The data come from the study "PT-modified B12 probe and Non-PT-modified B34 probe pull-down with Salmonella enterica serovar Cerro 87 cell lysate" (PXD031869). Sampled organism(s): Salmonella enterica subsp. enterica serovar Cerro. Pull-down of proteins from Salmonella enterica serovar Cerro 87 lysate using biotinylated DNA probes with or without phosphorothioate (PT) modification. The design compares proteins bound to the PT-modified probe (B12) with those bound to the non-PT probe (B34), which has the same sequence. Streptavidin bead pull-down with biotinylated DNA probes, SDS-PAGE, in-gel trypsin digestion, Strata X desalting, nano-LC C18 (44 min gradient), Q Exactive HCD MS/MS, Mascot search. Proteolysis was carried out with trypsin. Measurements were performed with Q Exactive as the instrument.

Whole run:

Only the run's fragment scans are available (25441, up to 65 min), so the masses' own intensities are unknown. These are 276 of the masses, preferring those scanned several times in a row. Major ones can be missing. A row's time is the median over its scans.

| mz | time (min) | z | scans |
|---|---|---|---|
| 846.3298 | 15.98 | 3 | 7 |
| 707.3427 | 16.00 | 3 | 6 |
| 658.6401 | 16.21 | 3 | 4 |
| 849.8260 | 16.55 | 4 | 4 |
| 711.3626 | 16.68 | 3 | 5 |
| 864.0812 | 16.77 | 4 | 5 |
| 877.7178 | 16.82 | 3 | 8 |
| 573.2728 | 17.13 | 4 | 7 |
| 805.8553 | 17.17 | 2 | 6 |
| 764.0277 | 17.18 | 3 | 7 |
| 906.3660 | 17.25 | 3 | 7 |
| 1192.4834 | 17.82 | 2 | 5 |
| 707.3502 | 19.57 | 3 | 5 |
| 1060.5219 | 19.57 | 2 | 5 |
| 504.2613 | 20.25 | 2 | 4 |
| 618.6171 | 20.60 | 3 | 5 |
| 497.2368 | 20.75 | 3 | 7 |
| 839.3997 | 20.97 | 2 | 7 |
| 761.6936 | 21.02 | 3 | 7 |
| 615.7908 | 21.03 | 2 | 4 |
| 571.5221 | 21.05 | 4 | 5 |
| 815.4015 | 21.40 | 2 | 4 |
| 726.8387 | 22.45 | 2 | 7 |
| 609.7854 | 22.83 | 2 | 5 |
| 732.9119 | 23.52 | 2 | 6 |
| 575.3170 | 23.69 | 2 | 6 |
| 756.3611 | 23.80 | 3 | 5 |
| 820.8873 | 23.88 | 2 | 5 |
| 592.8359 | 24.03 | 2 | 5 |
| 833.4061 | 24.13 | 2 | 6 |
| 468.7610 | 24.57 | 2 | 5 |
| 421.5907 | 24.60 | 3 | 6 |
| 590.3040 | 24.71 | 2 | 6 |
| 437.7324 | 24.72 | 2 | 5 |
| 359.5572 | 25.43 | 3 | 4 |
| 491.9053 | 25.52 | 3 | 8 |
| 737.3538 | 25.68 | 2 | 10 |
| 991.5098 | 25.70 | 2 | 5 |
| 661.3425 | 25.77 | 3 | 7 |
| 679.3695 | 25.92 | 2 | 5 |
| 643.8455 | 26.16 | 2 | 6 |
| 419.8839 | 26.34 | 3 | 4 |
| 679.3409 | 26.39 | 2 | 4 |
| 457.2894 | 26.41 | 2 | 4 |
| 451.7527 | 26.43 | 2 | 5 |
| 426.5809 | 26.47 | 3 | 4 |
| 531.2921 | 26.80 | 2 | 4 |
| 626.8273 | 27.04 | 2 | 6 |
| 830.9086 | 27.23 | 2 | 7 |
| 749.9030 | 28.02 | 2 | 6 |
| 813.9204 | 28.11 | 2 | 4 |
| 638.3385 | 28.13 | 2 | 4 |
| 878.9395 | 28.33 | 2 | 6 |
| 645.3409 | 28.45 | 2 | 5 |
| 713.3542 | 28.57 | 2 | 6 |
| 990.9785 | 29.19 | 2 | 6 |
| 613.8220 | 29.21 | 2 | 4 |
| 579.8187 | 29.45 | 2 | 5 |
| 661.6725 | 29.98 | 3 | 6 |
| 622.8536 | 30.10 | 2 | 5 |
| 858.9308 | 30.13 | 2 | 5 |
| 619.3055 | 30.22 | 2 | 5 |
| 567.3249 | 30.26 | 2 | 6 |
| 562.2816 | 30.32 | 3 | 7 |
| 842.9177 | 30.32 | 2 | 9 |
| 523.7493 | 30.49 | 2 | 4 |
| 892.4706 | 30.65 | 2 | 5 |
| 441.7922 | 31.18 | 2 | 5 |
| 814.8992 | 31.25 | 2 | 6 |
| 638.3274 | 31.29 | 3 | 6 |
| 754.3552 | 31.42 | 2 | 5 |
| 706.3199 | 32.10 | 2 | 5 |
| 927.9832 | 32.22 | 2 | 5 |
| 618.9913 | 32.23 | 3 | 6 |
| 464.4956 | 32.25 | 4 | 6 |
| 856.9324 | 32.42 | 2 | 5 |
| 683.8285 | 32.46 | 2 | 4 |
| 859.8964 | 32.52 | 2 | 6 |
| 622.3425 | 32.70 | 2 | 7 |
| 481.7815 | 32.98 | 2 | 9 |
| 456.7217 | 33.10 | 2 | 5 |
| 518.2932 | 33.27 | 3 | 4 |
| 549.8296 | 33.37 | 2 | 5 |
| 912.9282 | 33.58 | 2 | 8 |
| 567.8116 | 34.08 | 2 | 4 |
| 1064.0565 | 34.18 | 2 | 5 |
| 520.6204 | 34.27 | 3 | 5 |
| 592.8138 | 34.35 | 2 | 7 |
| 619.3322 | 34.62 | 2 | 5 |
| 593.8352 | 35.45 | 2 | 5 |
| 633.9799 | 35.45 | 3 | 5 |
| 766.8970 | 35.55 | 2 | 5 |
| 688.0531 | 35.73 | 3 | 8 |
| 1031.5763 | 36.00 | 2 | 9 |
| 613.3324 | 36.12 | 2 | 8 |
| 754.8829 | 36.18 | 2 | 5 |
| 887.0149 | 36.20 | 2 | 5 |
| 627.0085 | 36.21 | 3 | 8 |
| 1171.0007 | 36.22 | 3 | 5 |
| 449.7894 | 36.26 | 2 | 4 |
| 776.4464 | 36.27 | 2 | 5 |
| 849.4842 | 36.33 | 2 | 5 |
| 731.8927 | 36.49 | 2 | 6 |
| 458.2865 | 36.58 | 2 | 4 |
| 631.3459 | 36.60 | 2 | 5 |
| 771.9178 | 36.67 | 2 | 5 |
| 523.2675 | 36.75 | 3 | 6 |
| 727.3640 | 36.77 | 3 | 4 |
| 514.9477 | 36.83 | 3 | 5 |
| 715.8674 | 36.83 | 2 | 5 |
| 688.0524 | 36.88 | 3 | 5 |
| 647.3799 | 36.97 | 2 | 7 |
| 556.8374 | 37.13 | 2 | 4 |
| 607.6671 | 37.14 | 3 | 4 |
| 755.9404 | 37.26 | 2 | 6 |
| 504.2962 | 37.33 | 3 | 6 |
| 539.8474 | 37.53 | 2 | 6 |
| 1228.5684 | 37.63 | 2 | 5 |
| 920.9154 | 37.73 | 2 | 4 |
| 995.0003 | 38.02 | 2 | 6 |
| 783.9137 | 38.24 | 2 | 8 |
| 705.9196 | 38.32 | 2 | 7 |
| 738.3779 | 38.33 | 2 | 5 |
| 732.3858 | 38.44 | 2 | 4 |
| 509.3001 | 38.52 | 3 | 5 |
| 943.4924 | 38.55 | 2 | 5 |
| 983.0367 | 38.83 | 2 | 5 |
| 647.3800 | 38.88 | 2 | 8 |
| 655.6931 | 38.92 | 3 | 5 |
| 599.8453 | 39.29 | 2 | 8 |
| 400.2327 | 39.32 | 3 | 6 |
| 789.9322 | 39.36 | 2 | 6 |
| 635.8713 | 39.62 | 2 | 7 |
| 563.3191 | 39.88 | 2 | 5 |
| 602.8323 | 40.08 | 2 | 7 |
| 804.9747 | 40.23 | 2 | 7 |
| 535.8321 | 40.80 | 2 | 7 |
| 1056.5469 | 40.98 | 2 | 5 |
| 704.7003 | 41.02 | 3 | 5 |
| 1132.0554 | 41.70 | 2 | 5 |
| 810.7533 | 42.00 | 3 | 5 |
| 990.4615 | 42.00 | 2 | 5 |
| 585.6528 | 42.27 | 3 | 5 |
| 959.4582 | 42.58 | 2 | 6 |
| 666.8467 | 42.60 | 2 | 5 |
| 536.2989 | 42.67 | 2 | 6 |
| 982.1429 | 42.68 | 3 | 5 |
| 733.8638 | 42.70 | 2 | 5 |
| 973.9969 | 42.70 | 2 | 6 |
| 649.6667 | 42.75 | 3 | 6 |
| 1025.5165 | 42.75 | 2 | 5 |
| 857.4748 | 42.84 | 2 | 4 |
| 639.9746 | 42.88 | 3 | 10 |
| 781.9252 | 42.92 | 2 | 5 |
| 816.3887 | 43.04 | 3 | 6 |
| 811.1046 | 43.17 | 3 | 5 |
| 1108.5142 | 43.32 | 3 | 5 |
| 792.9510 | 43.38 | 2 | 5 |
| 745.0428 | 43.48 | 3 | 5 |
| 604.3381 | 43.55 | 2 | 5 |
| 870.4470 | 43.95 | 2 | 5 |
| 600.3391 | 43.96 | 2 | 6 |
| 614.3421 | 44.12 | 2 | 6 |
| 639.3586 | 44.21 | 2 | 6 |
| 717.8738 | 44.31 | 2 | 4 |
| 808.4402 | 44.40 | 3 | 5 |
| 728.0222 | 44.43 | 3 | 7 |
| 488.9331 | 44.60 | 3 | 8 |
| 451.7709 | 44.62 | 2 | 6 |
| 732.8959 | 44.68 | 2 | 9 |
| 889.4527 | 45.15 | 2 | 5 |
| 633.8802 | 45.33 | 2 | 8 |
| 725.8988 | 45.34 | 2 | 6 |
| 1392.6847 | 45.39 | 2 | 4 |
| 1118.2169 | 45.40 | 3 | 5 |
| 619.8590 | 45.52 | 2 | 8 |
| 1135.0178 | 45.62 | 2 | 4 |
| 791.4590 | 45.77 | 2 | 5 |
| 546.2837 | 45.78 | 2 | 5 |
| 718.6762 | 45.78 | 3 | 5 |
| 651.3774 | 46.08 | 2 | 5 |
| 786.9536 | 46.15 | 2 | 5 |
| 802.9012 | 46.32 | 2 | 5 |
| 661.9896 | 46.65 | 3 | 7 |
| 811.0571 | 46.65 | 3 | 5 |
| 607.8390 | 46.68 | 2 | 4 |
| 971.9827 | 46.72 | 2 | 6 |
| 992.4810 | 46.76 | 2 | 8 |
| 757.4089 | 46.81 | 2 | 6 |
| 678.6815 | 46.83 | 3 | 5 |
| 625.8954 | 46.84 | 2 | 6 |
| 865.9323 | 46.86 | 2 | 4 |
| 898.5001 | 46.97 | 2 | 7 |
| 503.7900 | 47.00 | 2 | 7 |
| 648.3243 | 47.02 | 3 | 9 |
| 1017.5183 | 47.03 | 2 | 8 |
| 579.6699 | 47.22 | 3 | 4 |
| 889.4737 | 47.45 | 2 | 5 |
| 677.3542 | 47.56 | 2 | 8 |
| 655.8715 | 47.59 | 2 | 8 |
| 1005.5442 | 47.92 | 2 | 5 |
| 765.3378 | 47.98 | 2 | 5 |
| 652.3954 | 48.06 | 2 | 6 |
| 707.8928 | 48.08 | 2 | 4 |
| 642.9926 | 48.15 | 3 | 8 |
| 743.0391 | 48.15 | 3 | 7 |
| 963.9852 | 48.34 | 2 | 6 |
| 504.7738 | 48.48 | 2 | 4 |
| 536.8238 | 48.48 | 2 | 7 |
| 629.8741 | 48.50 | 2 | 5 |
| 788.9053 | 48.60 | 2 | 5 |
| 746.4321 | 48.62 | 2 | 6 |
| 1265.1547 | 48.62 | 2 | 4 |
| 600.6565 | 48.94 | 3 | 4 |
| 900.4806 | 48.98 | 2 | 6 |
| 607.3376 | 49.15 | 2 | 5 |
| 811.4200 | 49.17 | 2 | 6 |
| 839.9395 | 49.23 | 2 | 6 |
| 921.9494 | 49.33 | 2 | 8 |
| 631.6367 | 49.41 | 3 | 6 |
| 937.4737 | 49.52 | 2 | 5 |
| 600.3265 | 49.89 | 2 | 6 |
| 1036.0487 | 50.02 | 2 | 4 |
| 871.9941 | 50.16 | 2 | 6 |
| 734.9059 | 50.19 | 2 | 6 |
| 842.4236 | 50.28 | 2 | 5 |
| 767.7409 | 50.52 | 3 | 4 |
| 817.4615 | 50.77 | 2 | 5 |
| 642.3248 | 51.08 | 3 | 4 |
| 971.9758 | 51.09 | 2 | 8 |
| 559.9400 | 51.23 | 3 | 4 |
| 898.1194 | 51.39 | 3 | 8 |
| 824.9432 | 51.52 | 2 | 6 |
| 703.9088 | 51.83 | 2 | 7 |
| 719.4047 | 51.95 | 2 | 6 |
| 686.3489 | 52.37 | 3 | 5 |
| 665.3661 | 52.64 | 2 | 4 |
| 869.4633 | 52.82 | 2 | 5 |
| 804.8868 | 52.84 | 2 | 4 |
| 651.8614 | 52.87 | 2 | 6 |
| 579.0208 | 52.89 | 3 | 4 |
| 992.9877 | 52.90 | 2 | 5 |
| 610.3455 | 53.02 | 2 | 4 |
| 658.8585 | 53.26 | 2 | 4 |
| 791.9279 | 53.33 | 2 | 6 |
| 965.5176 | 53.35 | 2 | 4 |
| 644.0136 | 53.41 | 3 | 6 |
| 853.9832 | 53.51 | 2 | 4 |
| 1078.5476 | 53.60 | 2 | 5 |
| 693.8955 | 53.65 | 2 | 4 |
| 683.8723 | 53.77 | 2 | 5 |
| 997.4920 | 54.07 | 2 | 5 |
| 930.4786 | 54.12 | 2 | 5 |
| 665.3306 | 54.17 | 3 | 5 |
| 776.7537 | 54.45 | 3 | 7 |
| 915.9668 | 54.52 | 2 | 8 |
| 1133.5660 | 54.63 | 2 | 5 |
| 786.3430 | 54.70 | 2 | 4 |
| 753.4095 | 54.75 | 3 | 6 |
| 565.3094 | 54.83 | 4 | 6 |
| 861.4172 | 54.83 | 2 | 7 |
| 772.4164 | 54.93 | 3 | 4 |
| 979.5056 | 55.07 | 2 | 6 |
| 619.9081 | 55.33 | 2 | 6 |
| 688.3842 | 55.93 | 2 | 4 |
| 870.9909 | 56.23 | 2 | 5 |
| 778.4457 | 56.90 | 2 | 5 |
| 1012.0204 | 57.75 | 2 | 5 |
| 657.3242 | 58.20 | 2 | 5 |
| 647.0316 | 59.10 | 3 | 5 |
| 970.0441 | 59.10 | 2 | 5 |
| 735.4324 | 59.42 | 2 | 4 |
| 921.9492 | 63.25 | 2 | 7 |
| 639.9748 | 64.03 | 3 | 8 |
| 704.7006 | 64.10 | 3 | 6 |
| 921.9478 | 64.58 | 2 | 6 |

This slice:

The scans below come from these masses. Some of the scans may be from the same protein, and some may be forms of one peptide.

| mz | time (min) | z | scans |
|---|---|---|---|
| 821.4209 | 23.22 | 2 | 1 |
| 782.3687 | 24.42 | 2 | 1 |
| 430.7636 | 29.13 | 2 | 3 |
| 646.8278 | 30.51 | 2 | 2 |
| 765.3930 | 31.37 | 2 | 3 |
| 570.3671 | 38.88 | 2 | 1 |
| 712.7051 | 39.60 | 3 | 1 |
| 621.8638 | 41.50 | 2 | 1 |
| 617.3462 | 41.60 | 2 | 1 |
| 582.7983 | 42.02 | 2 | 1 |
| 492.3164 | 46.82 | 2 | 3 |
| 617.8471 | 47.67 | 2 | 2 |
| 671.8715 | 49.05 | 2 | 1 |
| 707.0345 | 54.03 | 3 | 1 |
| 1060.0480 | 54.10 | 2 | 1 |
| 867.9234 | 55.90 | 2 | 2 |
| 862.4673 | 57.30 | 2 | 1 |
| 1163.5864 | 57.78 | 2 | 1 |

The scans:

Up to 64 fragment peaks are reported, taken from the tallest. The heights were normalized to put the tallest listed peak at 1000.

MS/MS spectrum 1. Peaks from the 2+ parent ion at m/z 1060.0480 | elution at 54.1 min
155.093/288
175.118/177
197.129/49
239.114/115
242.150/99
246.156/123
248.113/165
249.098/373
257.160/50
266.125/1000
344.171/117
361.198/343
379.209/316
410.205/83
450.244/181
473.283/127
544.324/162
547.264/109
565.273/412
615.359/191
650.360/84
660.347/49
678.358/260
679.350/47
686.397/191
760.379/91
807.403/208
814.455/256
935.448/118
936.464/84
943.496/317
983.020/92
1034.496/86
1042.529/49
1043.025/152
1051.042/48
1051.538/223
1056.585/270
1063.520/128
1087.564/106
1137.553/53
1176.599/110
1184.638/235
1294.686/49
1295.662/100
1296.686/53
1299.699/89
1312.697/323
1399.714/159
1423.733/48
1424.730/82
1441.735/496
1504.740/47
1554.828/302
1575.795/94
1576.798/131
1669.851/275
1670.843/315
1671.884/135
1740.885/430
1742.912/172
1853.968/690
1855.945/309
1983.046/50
Best hit: HQLADIEQQLEQAAANIAR
Confidence in the match: confident, 99%
Assignments: y1 at 175.118, y2 at 246.156, y4 at 473.283, y5 at 544.324, y6 at 615.359, y7 at 686.397, y8 at 814.455, y9 at 943.496, y10 at 1056.585, y11 at 1184.638, y12 at 1312.697, y13 at 1441.735, y14 at 1554.828, y15 at 1669.851, y16 at 1740.885, y17 at 1853.968, b2 at 266.125, b3 at 379.209, b4 at 450.244, b5 at 565.273, b6 at 678.358, b7 at 807.403, b8 at 935.448, b9 at 1063.520, b10 at 1176.599, b13 at 1504.740, b14 at 1575.795, y12-H2O at 1294.686, y12-NH3 at 1295.662, y13-H2O at 1423.733, y13-NH3 at 1424.730, b2-H2O at 248.113, b2-NH3 at 249.098, b3-H2O at 361.198, b5-H2O at 547.264, b6-H2O at 660.347, b17-H2O at 1855.945, a6 at 650.360, precursor-H2O^2 at 1051.042, precursor-NH3^2 at 1051.538, internal QL at 242.150, b14 M+1 at 1576.798, y15 M+1 at 1670.843

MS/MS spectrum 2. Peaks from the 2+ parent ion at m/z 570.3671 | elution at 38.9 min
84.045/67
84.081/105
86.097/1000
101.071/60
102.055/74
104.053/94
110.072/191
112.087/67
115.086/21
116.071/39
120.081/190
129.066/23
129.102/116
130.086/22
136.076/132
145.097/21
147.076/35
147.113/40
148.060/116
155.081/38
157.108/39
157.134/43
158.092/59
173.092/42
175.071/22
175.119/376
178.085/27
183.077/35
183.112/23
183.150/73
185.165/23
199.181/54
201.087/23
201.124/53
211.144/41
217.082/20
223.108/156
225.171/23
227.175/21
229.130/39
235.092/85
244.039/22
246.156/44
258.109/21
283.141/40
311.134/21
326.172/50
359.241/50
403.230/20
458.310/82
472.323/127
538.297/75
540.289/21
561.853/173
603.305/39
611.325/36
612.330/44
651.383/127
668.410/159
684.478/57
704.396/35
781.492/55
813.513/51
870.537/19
Best hit: RLLGLDLIAR
Confidence in the match: confident, 99%
Assignments: y1 at 175.119, y2 at 246.156, y3 at 359.241, y4 at 472.323, y8 at 870.537, b6 at 668.410, b7 at 781.492, y1-H2O at 157.108, y1-NH3 at 158.092, y2-NH3 at 229.130, b6-NH3 at 651.383, precursor-NH3^2 at 561.853, internal LL-CO at 199.181, internal LL at 227.175, imm L/I at 86.097, imm R-NH3 at 112.087

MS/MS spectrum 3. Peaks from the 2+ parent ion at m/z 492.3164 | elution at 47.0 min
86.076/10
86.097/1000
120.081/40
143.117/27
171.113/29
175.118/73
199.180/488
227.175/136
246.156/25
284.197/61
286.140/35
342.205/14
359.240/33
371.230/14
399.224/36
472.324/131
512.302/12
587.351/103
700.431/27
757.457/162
Compared with scan 2, the neutral mass is about 156.10 Da lighter. The peaks in common include that scan's y1, y2, y3 and y4.
Best hit: LLGLDLIAR
Confidence in the match: confident, 99%
Assignments: y1 at 175.118, y2 at 246.156, y3 at 359.240, y4 at 472.324, y5 at 587.351, y6 at 700.431, y7 at 757.457, b2 at 227.175, b3 at 284.197, y6-NH3^2 at 342.205, a2 at 199.180, internal LG-CO at 143.117, internal LG at 171.113, internal GLD at 286.140, internal LGLD at 399.224, imm L/I at 86.097

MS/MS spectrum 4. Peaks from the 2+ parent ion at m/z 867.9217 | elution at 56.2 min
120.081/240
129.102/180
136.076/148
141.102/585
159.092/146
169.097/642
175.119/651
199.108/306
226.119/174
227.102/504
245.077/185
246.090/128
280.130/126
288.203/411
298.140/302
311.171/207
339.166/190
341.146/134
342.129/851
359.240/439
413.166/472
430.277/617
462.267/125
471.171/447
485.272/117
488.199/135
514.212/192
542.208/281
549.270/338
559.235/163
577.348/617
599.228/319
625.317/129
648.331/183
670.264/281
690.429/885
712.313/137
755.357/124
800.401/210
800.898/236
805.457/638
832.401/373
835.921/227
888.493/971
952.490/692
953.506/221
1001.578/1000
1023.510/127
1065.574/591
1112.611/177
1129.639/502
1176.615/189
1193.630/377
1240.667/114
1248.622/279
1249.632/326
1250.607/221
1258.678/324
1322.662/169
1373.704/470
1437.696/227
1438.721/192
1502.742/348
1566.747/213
Best hit: APEDEQLM[+15.9949]DLFAALR
Confidence in the match: confident, 99%
Assignments: y1 at 175.119, y2 at 288.203, y3 at 359.240, y4 at 430.277, y5 at 577.348, y6 at 690.429, y7 at 805.457, y8 at 952.490, y9 at 1065.574, y10 at 1193.630, y12 at 1437.696, y13 at 1566.747, y14^2 at 832.401, b2 at 169.097, b3 at 298.140, b4 at 413.166, b5 at 542.208, b6 at 670.264, y8-CH4SO at 888.493, y9-CH4SO at 1001.578, y10-CH4SO at 1129.639, y10-NH3 at 1176.615, y11-CH4SO at 1258.678, y12-CH4SO at 1373.704, y13-CH4SO at 1502.742, y14-CH4SO^2 at 800.401, b3-H2O at 280.130, a2 at 141.102, a5 at 514.212, precursor-CH4SO^2 at 835.921, internal PE-CO at 199.108, internal PE at 227.102, internal ED at 245.077, internal PED at 342.129, internal PEDE at 471.171, internal PEDEQ at 599.228, internal PEDEQL at 712.313, imm F at 120.081, y14-CH4SO^2 M+1 at 800.898

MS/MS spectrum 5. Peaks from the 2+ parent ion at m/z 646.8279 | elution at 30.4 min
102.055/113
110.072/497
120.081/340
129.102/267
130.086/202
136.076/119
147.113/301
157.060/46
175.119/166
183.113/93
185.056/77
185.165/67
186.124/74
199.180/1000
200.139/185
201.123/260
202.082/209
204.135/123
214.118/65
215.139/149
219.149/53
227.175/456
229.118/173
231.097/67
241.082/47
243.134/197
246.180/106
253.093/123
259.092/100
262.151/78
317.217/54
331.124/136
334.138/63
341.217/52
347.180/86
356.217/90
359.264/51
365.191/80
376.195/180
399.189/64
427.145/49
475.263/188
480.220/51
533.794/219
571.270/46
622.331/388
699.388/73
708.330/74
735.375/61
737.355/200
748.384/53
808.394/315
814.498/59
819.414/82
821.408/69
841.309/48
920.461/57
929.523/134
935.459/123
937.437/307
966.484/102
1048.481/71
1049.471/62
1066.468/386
Best hit: LLEEADFVNSR
Confidence in the match: confident, 99%
Assignments: y1 at 175.119, y2 at 262.151, y3 at 376.195, y4 at 475.263, y5 at 622.331, y6 at 737.355, y7 at 808.394, y8 at 937.437, y9 at 1066.468, b2 at 227.175, b3 at 356.217, y9-H2O at 1048.481, a2 at 199.180, internal VN-CO at 186.124, internal NS at 202.082, internal VN at 214.118, internal LE-CO at 215.139, internal EE-CO at 231.097, internal EE-H2O at 241.082, internal LE at 243.134, internal EE at 259.092, internal ADF at 334.138, imm E at 102.055, imm F at 120.081

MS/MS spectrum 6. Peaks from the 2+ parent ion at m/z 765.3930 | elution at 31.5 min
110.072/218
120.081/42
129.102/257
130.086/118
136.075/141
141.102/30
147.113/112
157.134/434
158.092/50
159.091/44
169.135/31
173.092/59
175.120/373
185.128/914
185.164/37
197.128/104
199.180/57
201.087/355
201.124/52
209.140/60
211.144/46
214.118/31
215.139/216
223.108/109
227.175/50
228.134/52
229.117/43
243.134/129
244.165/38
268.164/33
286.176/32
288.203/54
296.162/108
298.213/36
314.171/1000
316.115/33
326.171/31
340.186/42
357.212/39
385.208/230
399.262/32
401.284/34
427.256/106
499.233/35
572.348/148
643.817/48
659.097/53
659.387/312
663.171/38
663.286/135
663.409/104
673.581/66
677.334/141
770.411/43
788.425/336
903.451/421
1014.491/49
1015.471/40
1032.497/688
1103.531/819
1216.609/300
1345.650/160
Best hit: IAELAEDESGNILR
Confidence in the match: confident, 99%
Assignments: y1 at 175.120, y2 at 288.203, y3 at 401.284, y5 at 572.348, y6 at 659.387, y7 at 788.425, y8 at 903.451, y9 at 1032.497, y10 at 1103.531, y11 at 1216.609, y12 at 1345.650, b2 at 185.128, b3 at 314.171, b4 at 427.256, b10 at 1015.471, y1-NH3 at 158.092, y7-H2O at 770.411, y9-H2O at 1014.491, b3-H2O at 296.162, a2 at 157.134, a3 at 286.176, a4 at 399.262, internal AE-CO at 173.092, internal IL-CO at 199.180, internal AE at 201.087, internal EL-CO at 215.139, internal IL at 227.175, internal NI at 228.134, internal EL at 243.134, internal AED at 316.115, internal AELA at 385.208

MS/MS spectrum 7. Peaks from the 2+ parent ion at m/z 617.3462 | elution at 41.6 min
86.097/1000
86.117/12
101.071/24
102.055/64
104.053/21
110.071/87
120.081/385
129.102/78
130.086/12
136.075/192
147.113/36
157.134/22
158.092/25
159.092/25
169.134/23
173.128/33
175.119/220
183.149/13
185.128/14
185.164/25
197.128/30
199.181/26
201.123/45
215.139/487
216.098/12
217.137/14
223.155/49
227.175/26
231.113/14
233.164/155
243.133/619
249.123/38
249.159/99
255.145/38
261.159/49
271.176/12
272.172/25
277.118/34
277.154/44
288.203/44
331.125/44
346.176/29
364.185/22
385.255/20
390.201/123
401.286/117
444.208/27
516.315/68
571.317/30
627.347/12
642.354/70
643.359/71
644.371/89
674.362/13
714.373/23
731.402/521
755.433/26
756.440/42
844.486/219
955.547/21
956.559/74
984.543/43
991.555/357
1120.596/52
Best hit: IEFLSQDIIR
Confidence in the match: confident, 99%
Assignments: y1 at 175.119, y2 at 288.203, y3 at 401.286, y4 at 516.315, y5 at 644.371, y6 at 731.402, y7 at 844.486, y8 at 991.555, y9 at 1120.596, b2 at 243.133, b3 at 390.201, y1-NH3 at 158.092, y2-NH3 at 271.176, y5-NH3 at 627.347, y6-NH3 at 714.373, a2 at 215.139, internal LS-CO at 173.128, internal II-CO at 199.181, internal LS at 201.123, internal SQ at 216.098, internal II at 227.175, internal FL-CO at 233.164, internal EF-CO at 249.123, internal FL at 261.159, internal EF at 277.118, internal SQD at 331.125, internal LSQD at 444.208, imm L/I at 86.097, imm Q at 101.071, imm E at 102.055, imm F at 120.081

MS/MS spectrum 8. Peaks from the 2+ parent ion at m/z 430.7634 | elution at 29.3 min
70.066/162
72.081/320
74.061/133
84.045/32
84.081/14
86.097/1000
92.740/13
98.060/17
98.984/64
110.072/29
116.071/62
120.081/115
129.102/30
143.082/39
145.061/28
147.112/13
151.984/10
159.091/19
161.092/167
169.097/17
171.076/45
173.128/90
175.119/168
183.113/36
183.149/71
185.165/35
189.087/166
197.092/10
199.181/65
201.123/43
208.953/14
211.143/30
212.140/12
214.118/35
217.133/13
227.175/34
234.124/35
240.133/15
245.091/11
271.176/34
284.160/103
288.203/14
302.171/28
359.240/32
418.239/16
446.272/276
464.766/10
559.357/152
Best hit: TSILSAIR
Confidence in the match: confident, 99%
Assignments: y1 at 175.119, y2 at 288.203, y3 at 359.240, y4 at 446.272, y5 at 559.357, b2 at 189.087, b3 at 302.171, y2-NH3 at 271.176, b2-H2O at 171.076, b3-H2O at 284.160, a1 at 74.061, a2 at 161.092, internal SI-CO at 173.128, internal SI-H2O at 183.113, internal IL-CO at 199.181, internal SI at 201.123, internal IL at 227.175, imm L/I at 86.097

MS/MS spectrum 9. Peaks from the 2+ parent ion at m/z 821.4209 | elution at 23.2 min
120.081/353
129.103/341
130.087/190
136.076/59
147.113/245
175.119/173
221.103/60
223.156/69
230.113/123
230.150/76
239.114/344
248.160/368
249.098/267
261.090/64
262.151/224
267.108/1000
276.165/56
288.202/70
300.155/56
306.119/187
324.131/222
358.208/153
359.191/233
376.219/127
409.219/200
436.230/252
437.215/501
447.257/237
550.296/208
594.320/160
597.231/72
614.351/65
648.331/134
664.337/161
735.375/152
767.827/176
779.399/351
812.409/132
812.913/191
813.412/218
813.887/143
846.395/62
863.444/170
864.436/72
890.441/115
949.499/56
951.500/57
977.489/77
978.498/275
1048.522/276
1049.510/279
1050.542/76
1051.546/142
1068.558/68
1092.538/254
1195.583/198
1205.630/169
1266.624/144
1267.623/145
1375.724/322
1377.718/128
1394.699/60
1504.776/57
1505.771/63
Best hit: HEGLLNAQGGAFAQTK
Confidence in the match: confident, 99%
Assignments: y1 at 147.113, y2 at 248.160, y3 at 376.219, y4 at 447.257, y5 at 594.320, y8 at 779.399, y10 at 978.498, y11 at 1092.538, y12 at 1205.630, y14 at 1375.724, y15 at 1504.776, b2 at 267.108, b3 at 324.131, b4 at 437.215, b5 at 550.296, b6 at 664.337, b7 at 735.375, b8 at 863.444, b10 at 977.489, b11 at 1048.522, b12 at 1195.583, b13 at 1266.624, b14 at 1394.699, y1-H2O at 129.103, y1-NH3 at 130.087, y2-H2O at 230.150, y3-H2O at 358.208, y3-NH3 at 359.191, y6-NH3 at 648.331, y9-NH3 at 890.441, b2-H2O at 249.098, b3-H2O at 306.119, b8-NH3 at 846.395, a2 at 239.114, a4 at 409.219, precursor-H2O^2 at 812.409, precursor-NH3^2 at 812.913, internal QT at 230.113, internal EGL at 300.155, imm F at 120.081, precursor-NH3^2 M+1 at 813.412, b13 M+1 at 1267.623, y15 M+1 at 1505.771

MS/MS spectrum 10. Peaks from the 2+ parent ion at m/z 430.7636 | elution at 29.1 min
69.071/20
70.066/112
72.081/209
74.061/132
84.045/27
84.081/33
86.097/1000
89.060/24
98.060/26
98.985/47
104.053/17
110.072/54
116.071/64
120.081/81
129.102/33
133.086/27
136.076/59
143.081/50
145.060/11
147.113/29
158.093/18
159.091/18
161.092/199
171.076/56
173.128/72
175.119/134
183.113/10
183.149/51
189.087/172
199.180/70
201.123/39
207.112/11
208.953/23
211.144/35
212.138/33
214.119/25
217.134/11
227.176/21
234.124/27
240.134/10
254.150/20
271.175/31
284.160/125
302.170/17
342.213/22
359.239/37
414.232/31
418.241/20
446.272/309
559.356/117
Same precursor as scan 8 and at about the same time. Recurring here: scan 8's b2, b3, y1, y3, y4 and y5.
Best hit: TSILSAIR
Confidence in the match: confident, 99%
Assignments: y1 at 175.119, y3 at 359.239, y4 at 446.272, y5 at 559.356, b2 at 189.087, b3 at 302.170, y1-NH3 at 158.093, y2-NH3 at 271.175, y3-NH3 at 342.213, b2-H2O at 171.076, b3-H2O at 284.160, a1 at 74.061, a2 at 161.092, internal SI-CO at 173.128, internal SI-H2O at 183.113, internal IL-CO at 199.180, internal SI at 201.123, internal IL at 227.176, imm L/I at 86.097

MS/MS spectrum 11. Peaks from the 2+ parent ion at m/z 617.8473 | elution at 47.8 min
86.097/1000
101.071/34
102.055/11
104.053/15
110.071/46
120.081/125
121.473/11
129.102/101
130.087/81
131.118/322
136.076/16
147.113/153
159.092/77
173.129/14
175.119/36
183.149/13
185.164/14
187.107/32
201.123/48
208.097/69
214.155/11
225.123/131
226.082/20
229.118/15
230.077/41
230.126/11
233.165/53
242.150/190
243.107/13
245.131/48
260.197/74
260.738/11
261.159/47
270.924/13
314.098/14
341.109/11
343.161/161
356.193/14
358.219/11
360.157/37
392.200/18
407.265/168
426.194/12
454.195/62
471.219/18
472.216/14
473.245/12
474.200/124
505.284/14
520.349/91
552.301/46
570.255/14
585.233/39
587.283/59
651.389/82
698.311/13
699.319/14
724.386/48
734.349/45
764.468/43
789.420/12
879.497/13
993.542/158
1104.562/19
Best hit: LQNDLMIFIK
Confidence in the match: confident, 99%
Assignments: y1 at 147.113, y2 at 260.197, y3 at 407.265, y4 at 520.349, y5 at 651.389, y6 at 764.468, y7 at 879.497, y8 at 993.542, b2 at 242.150, b3 at 356.193, b4 at 471.219, y1-H2O at 129.102, y1-NH3 at 130.087, y9-H2O^2 at 552.301, b2-NH3 at 225.123, b4-NH3 at 454.195, b6-NH3 at 698.311, a2 at 214.155, internal DL-CO at 201.123, internal DL at 229.118, internal ND at 230.077, internal IF-CO at 233.165, internal QN at 243.107, internal LM at 245.131, internal IF at 261.159, internal NDL at 343.161, internal LMI at 358.219, internal DLM at 360.157, internal MIF at 392.200, internal DLMI at 473.245, internal NDLM at 474.200, internal LMIF at 505.284, imm L/I at 86.097, imm Q at 101.071, imm M at 104.053, imm F at 120.081

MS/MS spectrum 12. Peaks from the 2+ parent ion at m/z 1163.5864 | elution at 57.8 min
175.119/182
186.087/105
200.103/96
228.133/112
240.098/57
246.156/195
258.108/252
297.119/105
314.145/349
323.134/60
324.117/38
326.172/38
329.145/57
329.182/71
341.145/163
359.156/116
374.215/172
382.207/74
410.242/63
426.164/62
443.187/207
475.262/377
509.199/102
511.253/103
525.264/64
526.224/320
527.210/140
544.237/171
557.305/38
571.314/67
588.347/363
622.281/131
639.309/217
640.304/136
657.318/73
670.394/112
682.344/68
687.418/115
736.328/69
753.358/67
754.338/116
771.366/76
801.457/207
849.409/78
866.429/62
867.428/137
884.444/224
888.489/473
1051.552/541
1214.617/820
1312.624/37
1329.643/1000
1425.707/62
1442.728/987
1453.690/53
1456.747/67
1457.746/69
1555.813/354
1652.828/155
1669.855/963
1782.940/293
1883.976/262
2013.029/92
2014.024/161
Best hit: NAQETINLLDYYSNVLTQAR
Confidence in the match: confident, 99%
Assignments: y1 at 175.119, y2 at 246.156, y3 at 374.215, y4 at 475.262, y5 at 588.347, y6 at 687.418, y7 at 801.457, y8 at 888.489, y9 at 1051.552, y10 at 1214.617, y11 at 1329.643, y12 at 1442.728, y13 at 1555.813, y14 at 1669.855, y15 at 1782.940, y16 at 1883.976, y17 at 2013.029, b2 at 186.087, b3 at 314.145, b4 at 443.187, b5 at 544.237, b6 at 657.318, b7 at 771.366, b8 at 884.444, y5-NH3 at 571.314, y6-NH3 at 670.394, y11-NH3 at 1312.624, y12-NH3 at 1425.707, y14-NH3 at 1652.828, b3-NH3 at 297.119, b4-NH3 at 426.164, b5-H2O at 526.224, b5-NH3 at 527.210, b6-H2O at 639.309, b7-H2O at 753.358, b7-NH3 at 754.338, b8-H2O at 866.429, b8-NH3 at 867.428, internal AQ at 200.103, internal IN at 228.133, internal QE-H2O at 240.098, internal QE at 258.108, internal AQE at 329.145, internal TIN at 329.182, internal QET-H2O at 341.145, internal QET at 359.156, y17 M+1 at 2014.024

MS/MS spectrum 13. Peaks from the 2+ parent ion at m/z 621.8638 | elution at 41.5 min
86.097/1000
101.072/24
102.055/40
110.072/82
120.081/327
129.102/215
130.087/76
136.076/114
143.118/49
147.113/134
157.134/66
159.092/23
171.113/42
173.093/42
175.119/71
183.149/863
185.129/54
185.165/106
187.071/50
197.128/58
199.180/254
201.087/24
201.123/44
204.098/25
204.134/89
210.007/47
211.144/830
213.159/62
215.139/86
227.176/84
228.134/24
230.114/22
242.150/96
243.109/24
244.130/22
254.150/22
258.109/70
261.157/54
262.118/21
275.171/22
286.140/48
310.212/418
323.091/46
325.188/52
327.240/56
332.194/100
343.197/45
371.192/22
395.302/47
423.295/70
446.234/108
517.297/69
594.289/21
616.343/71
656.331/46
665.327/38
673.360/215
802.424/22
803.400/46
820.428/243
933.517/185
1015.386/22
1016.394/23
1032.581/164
Best hit: PIVLFGGLNGAGK
Confidence in the match: confident, 99%
Assignments: y1 at 147.113, y2 at 204.134, y3 at 275.171, y4 at 332.194, y5 at 446.234, y7 at 616.343, y8 at 673.360, y9 at 820.428, y10 at 933.517, y11 at 1032.581, b2 at 211.144, b3 at 310.212, b4 at 423.295, y1-H2O at 129.102, y1-NH3 at 130.087, y8-NH3 at 656.331, y9-NH3 at 803.400, a2 at 183.149, a4 at 395.302, internal GL-CO at 143.118, internal GL at 171.113, internal IV-CO at 185.165, internal IV at 213.159, internal LN at 228.134, internal NGA at 243.109, internal LF at 261.157, internal FGG at 262.118, imm L/I at 86.097, imm F at 120.081

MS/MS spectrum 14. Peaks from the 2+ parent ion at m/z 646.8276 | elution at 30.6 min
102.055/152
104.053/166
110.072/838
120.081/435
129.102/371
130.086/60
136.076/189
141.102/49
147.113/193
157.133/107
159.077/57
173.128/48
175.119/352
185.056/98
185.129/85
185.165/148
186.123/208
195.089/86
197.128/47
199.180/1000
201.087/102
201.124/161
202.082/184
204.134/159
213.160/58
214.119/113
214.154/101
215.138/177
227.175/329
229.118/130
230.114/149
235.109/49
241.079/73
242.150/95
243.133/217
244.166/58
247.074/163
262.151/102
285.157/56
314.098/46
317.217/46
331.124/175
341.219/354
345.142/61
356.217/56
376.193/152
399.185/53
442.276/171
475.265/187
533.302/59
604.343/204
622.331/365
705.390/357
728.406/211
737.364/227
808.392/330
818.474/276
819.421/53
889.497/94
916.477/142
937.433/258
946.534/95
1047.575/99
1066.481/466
Same precursor as scan 5 and at about the same time. Shared peaks include that scan's y2, y3, y4, y5, y6, y7, y8 and y9.
Best hit: LLEEADFVNSR
Confidence in the match: confident, 99%
Assignments: y1 at 175.119, y2 at 262.151, y3 at 376.193, y4 at 475.265, y5 at 622.331, y6 at 737.364, y7 at 808.392, y8 at 937.433, y9 at 1066.481, b2 at 227.175, b3 at 356.217, a2 at 199.180, imm E at 102.055, imm F at 120.081

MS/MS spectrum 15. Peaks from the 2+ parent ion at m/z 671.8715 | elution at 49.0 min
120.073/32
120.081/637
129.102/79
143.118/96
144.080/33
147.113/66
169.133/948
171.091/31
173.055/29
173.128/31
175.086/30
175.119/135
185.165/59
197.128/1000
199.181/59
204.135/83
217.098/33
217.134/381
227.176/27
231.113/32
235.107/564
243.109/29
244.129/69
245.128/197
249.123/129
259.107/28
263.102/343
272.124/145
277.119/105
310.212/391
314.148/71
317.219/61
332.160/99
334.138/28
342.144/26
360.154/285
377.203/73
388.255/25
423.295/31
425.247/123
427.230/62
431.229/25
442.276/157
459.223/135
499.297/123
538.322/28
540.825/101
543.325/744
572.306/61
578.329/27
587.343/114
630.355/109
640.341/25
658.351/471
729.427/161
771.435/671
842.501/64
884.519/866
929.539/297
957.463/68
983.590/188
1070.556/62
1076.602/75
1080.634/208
Best hit: DFPVIIDTPLGR
Confidence in the match: confident, 99%
Assignments: y1 at 175.119, y4 at 442.276, y5 at 543.325, y6 at 658.351, y7 at 771.435, y8 at 884.519, y9 at 983.590, y10 at 1080.634, y10^2 at 540.825, b2 at 263.102, b3 at 360.154, b4 at 459.223, b5 at 572.306, y4-NH3 at 425.247, y6-H2O at 640.341, b3-H2O at 342.144, a2 at 235.107, a3 at 332.160, a4 at 431.229, internal PV-CO at 169.133, internal PV at 197.128, internal II-CO at 199.181, internal FP-CO at 217.134, internal II at 227.176, internal FP at 245.128, internal PVI at 310.212, internal PVII at 423.295, internal PVIID at 538.322, imm F at 120.081
Likely also present: GLPFSIVNQALGK, 2+, precursor 672.39. Ions: y1 at 147.113, y2 at 204.135, y3 at 317.219, y4 at 388.255, y6 at 630.355, y7 at 729.427, y9 at 929.539, y10 at 1076.602

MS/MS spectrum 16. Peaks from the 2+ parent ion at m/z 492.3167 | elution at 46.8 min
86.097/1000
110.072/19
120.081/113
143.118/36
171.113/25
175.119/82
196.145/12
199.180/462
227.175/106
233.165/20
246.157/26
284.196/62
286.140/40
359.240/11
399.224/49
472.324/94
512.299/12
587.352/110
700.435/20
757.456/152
Same precursor as scan 3 and at about the same time. Recurring here: that scan's b3, y1, y2, y3, y4, y5, y6 and y7.
Best hit: LLGLDLIAR
Confidence in the match: confident, 99%
Assignments: y1 at 175.119, y2 at 246.157, y3 at 359.240, y4 at 472.324, y5 at 587.352, y6 at 700.435, y7 at 757.456, b2 at 227.175, b3 at 284.196, a2 at 199.180, internal LG-CO at 143.118, internal LG at 171.113, internal GLD at 286.140, internal LGLD at 399.224, imm L/I at 86.097

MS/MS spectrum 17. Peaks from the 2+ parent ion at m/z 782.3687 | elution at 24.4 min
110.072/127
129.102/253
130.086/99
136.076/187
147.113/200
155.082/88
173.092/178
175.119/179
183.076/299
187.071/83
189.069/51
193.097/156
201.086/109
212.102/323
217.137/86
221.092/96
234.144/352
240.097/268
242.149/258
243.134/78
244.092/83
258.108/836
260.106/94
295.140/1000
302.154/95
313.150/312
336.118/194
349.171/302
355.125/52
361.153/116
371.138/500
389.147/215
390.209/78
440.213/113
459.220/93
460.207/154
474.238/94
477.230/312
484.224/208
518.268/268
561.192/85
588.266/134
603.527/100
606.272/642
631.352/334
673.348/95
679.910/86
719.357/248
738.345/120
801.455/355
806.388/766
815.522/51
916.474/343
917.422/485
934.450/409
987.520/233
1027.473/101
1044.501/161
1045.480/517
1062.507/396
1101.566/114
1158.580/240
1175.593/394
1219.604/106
Best hit: EAGMLQQSIEQDSK
Confidence in the match: confident, 99%
Assignments: y1 at 147.113, y2 at 234.144, y3 at 349.171, y4 at 477.230, y5 at 606.272, y6 at 719.357, y7 at 806.388, y8 at 934.450, y9 at 1062.507, y10 at 1175.593, b2 at 201.086, b3 at 258.108, b4 at 389.147, y1-H2O at 129.102, y1-NH3 at 130.086, y4-H2O at 459.220, y4-NH3 at 460.207, y5-H2O at 588.266, y8-NH3 at 917.422, y9-H2O at 1044.501, y9-NH3 at 1045.480, b2-H2O at 183.076, b3-H2O at 240.097, b4-H2O at 371.138, b5-H2O at 484.224, a2 at 173.092, a4 at 361.153, internal GM at 189.069, internal LQ at 242.149, internal IE at 243.134, internal QD at 244.092, internal AGM at 260.106, internal GML at 302.154

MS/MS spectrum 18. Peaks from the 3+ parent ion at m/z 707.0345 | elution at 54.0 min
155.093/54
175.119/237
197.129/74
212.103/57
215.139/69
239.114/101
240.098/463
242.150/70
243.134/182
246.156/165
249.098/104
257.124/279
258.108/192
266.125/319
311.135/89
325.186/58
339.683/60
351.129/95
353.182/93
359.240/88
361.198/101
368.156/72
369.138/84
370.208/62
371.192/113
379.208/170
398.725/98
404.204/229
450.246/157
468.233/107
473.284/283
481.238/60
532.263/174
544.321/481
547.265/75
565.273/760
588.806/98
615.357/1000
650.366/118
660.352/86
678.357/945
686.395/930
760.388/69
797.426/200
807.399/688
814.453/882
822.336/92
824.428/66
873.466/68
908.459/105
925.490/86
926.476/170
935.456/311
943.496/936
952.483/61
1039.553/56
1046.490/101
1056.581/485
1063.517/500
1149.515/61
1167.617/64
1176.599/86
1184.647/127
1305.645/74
Same neutral mass as scan 1, in a different charge state and at about the same time. Recurring here: that scan's y4, y5, y6, y7, y8, y9, y10 and y11.
Best hit: HQLADIEQQLEQAAANIAR
Confidence in the match: confident, 99%
Assignments: y1 at 175.119, y2 at 246.156, y3 at 359.240, y4 at 473.284, y5 at 544.321, y6 at 615.357, y7 at 686.395, y8 at 814.453, y9 at 943.496, y10 at 1056.581, y11 at 1184.647, b2 at 266.125, b3 at 379.208, b4 at 450.246, b5 at 565.273, b6 at 678.357, b6^2 at 339.683, b7 at 807.399, b7^2 at 404.204, b8 at 935.456, b8^2 at 468.233, b9 at 1063.517, b9^2 at 532.263, b10 at 1176.599, b10^2 at 588.806, b11 at 1305.645, y8-NH3 at 797.426, y9-H2O at 925.490, y9-NH3 at 926.476, y10-NH3 at 1039.553, y11-NH3 at 1167.617, b2-NH3 at 249.098, b3-H2O at 361.198, b5-H2O at 547.265, b6-H2O at 660.352, b9-NH3 at 1046.490, a6 at 650.366, internal IE-CO at 215.139, internal EQ-H2O at 240.098, internal QL at 242.150, internal IE at 243.134, internal QQ at 257.124, internal EQ at 258.108, internal IEQ-H2O at 353.182, internal QQL at 370.208, internal IEQ at 371.192

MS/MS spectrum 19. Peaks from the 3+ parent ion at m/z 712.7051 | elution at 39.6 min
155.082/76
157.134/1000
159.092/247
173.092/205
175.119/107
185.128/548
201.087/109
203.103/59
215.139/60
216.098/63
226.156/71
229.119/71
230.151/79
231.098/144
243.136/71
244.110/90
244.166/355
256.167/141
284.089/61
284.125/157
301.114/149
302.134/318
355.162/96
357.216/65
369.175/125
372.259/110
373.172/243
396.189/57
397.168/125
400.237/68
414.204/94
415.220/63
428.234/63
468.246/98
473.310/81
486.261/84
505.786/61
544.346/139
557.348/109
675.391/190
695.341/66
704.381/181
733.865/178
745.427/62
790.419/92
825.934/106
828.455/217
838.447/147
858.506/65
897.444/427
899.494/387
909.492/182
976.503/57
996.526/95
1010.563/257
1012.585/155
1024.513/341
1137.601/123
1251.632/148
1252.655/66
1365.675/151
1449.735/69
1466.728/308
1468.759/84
Best hit: AIATEAITNNLDAYMATKPK
Confidence in the match: confident, 99%
Assignments: y2 at 244.166, y3 at 372.259, y4 at 473.310, y5 at 544.346, y6 at 675.391, y7 at 838.447, y8 at 909.492, y9 at 1024.513, y10 at 1137.601, y11 at 1251.632, y12 at 1365.675, y13 at 1466.728, y13^2 at 733.865, y14^2 at 790.419, y15^2 at 825.934, y18^2 at 976.503, b2 at 185.128, b3 at 256.167, b4 at 357.216, b5 at 486.261, y2-H2O at 226.156, b5-H2O at 468.246, a2 at 157.134, internal AT-H2O at 155.082, internal AT at 173.092, internal EA at 201.087, internal TE-CO at 203.103, internal IT at 215.139, internal TN at 216.098, internal LD at 229.119, internal TK at 230.151, internal TE at 231.098, internal ATE-H2O at 284.125, internal ATE at 302.134, internal ATEA at 373.172, internal IATE at 415.220

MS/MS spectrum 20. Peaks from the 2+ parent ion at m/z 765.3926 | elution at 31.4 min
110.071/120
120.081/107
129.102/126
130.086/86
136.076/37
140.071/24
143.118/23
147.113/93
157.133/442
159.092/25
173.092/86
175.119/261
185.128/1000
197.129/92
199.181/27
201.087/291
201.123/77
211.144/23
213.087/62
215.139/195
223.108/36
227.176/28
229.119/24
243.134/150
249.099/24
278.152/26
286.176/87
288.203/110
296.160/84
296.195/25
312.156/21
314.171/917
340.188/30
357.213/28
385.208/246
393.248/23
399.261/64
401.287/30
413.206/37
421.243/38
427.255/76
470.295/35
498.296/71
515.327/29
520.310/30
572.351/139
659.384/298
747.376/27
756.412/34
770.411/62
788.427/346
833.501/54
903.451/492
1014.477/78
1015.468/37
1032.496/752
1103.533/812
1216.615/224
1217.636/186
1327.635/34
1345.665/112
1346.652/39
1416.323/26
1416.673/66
The same precursor as scan 6 and at about the same time. Shared peaks include that scan's y5, y6, y7, y8, y9, y10, y11 and y12.
Best hit: IAELAEDESGNILR
Confidence in the match: confident, 99%
Assignments: y1 at 175.119, y2 at 288.203, y3 at 401.287, y4 at 515.327, y5 at 572.351, y6 at 659.384, y7 at 788.427, y8 at 903.451, y9 at 1032.496, y10 at 1103.533, y11 at 1216.615, y12 at 1345.665, b2 at 185.128, b3 at 314.171, b4 at 427.255, b5 at 498.296, y7-H2O at 770.411, y9-H2O at 1014.477, b3-H2O at 296.160, a2 at 157.133, a3 at 286.176, a4 at 399.261, a5 at 470.295, internal AE-CO at 173.092, internal IL-CO at 199.181, internal AE at 201.087, internal EL-CO at 215.139, internal IL at 227.176, internal EL at 243.134, internal AELA at 385.208

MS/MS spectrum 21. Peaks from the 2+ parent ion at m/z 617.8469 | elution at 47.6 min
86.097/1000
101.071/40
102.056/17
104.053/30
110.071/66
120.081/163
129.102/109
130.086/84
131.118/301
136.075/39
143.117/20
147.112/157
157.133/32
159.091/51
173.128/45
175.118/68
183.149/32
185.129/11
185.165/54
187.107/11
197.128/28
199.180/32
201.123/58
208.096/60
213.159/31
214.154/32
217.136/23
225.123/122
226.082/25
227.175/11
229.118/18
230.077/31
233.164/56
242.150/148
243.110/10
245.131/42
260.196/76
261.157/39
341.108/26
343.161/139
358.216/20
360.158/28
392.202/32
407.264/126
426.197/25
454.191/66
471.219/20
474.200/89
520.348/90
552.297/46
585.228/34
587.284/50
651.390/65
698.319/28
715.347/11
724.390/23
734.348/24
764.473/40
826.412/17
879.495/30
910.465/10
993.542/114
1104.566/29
Same precursor as scan 11 and at about the same time. Shared peaks include scan 11's y1, y2, y3, y4, y5, y6, y7 and y8.
Best hit: LQNDLMIFIK
Confidence in the match: confident, 99%
Assignments: y1 at 147.112, y2 at 260.196, y3 at 407.264, y4 at 520.348, y5 at 651.390, y6 at 764.473, y7 at 879.495, y8 at 993.542, b2 at 242.150, b4 at 471.219, b6 at 715.347, y1-H2O at 129.102, y1-NH3 at 130.086, y9-NH3 at 1104.566, y9-H2O^2 at 552.297, b2-NH3 at 225.123, b4-NH3 at 454.191, b6-NH3 at 698.319, a2 at 214.154, internal DL-CO at 201.123, internal LM-CO at 217.136, internal DL at 229.118, internal ND at 230.077, internal IF-CO at 233.164, internal QN at 243.110, internal LM at 245.131, internal IF at 261.157, internal NDL at 343.161, internal LMI at 358.216, internal DLM at 360.158, internal MIF at 392.202, internal NDLM at 474.200, imm L/I at 86.097, imm Q at 101.071, imm M at 104.053, imm F at 120.081

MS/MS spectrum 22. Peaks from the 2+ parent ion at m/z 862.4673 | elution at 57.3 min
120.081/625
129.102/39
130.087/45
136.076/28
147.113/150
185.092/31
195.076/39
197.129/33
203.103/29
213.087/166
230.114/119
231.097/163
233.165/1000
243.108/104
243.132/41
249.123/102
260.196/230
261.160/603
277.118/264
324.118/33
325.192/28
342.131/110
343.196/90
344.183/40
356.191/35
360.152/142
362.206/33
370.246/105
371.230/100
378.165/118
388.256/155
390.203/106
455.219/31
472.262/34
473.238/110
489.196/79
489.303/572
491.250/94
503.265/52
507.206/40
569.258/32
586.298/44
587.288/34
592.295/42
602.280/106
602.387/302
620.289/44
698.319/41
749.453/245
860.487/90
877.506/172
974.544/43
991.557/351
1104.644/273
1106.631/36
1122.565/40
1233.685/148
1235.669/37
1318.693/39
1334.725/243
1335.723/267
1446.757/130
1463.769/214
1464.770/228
Best hit: IFETELNQFLTQLK
Confidence in the match: confident, 99%
Assignments: y1 at 147.113, y2 at 260.196, y3 at 388.256, y4 at 489.303, y5 at 602.387, y6 at 749.453, y7 at 877.506, y8 at 991.557, y9 at 1104.644, y10 at 1233.685, y11 at 1334.725, y12 at 1463.769, b2 at 261.160, b3 at 390.203, b4 at 491.250, b5 at 620.289, b9 at 1122.565, y1-H2O at 129.102, y1-NH3 at 130.087, y3-H2O at 370.246, y3-NH3 at 371.230, y7-NH3 at 860.487, y8-NH3 at 974.544, y12-NH3 at 1446.757, b4-H2O at 473.238, b5-H2O at 602.280, a2 at 233.165, a3 at 362.206, a5 at 592.295, internal ET-CO at 203.103, internal ET-H2O at 213.087, internal TQ at 230.114, internal ET at 231.097, internal NQ at 243.108, internal EL at 243.132, internal FE-CO at 249.123, internal FE at 277.118, internal LTQ at 343.196, internal TEL at 344.183, internal LNQ at 356.191, internal FET at 378.165, internal FETE at 507.206, imm F at 120.081, y11 M+1 at 1335.723, y12 M+1 at 1464.770

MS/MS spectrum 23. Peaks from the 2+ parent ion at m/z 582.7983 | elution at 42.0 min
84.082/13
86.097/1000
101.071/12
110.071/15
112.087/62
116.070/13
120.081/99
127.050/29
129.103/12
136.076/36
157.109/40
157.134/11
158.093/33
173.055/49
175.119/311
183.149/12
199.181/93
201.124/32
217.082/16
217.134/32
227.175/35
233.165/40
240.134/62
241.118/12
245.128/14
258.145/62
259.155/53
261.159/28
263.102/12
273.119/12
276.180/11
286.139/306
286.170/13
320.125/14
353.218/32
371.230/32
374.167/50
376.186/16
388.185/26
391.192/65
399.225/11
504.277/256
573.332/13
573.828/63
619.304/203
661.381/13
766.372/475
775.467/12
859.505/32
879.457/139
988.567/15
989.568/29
Best hit: GDLLFDISER
Confidence in the match: confident, 99%
Assignments: y1 at 175.119, y3 at 391.192, y4 at 504.277, y5 at 619.304, y6 at 766.372, y7 at 879.457, b2 at 173.055, b3 at 286.139, b4 at 399.225, y1-H2O at 157.109, y1-NH3 at 158.093, y3-NH3 at 374.167, a3 at 258.145, a4 at 371.230, internal LL-CO at 199.181, internal IS at 201.124, internal SE at 217.082, internal LL at 227.175, internal LF-CO at 233.165, internal LF at 261.159, internal FD at 263.102, internal LFD at 376.186, imm L/I at 86.097, imm R-NH3 at 112.087, imm F at 120.081

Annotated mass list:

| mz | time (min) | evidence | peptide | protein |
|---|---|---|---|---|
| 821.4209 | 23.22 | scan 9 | HEGLLNAQGGAFAQTK | dptD |
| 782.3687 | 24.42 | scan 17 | EAGMLQQSIEQDSK | dptD |
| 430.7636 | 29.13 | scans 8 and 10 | TSILSAIR | dptD |
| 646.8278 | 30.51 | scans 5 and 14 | LLEEADFVNSR | dptD |
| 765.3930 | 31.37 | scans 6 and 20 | IAELAEDESGNILR | dptD |
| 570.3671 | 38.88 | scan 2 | RLLGLDLIAR | dptD |
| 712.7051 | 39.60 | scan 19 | AIATEAITNNLDAYMATKPK | dptD |
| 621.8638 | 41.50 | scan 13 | PIVLFGGLNGAGK | dptD |
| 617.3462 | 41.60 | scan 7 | IEFLSQDIIR | dptD |
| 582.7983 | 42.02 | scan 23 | GDLLFDISER | dptD |
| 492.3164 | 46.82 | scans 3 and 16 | LLGLDLIAR | dptD |
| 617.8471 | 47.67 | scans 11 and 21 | LQNDLMIFIK | dptD |
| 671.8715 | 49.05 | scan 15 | DFPVIIDTPLGR | dptD |
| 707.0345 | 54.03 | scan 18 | HQLADIEQQLEQAAANIAR | dptD |
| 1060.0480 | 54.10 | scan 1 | HQLADIEQQLEQAAANIAR | dptD |
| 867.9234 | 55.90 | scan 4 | APEDEQLM[+15.9949]DLFAALR | dptD |
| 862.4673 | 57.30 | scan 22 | IFETELNQFLTQLK | dptD |
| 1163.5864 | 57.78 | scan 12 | NAQETINLLDYYSNVLTQAR | dptD |

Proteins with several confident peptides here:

- Scans 1, 2, 3, 4, 5, 6, 7, 8, 9, 10, 11, 12, 13, 14, 15, 16, 17, 18, 19, 20, 21, 22 and 23: 17 peptides of DNA phosphorothioation protein DptD (dptD, E2D678). These scans cover residues 49-69, 179-192, 197-216, 248-284, 340-353, 368-411, 422-455, 508-527 and 599-610 of its 683 residues.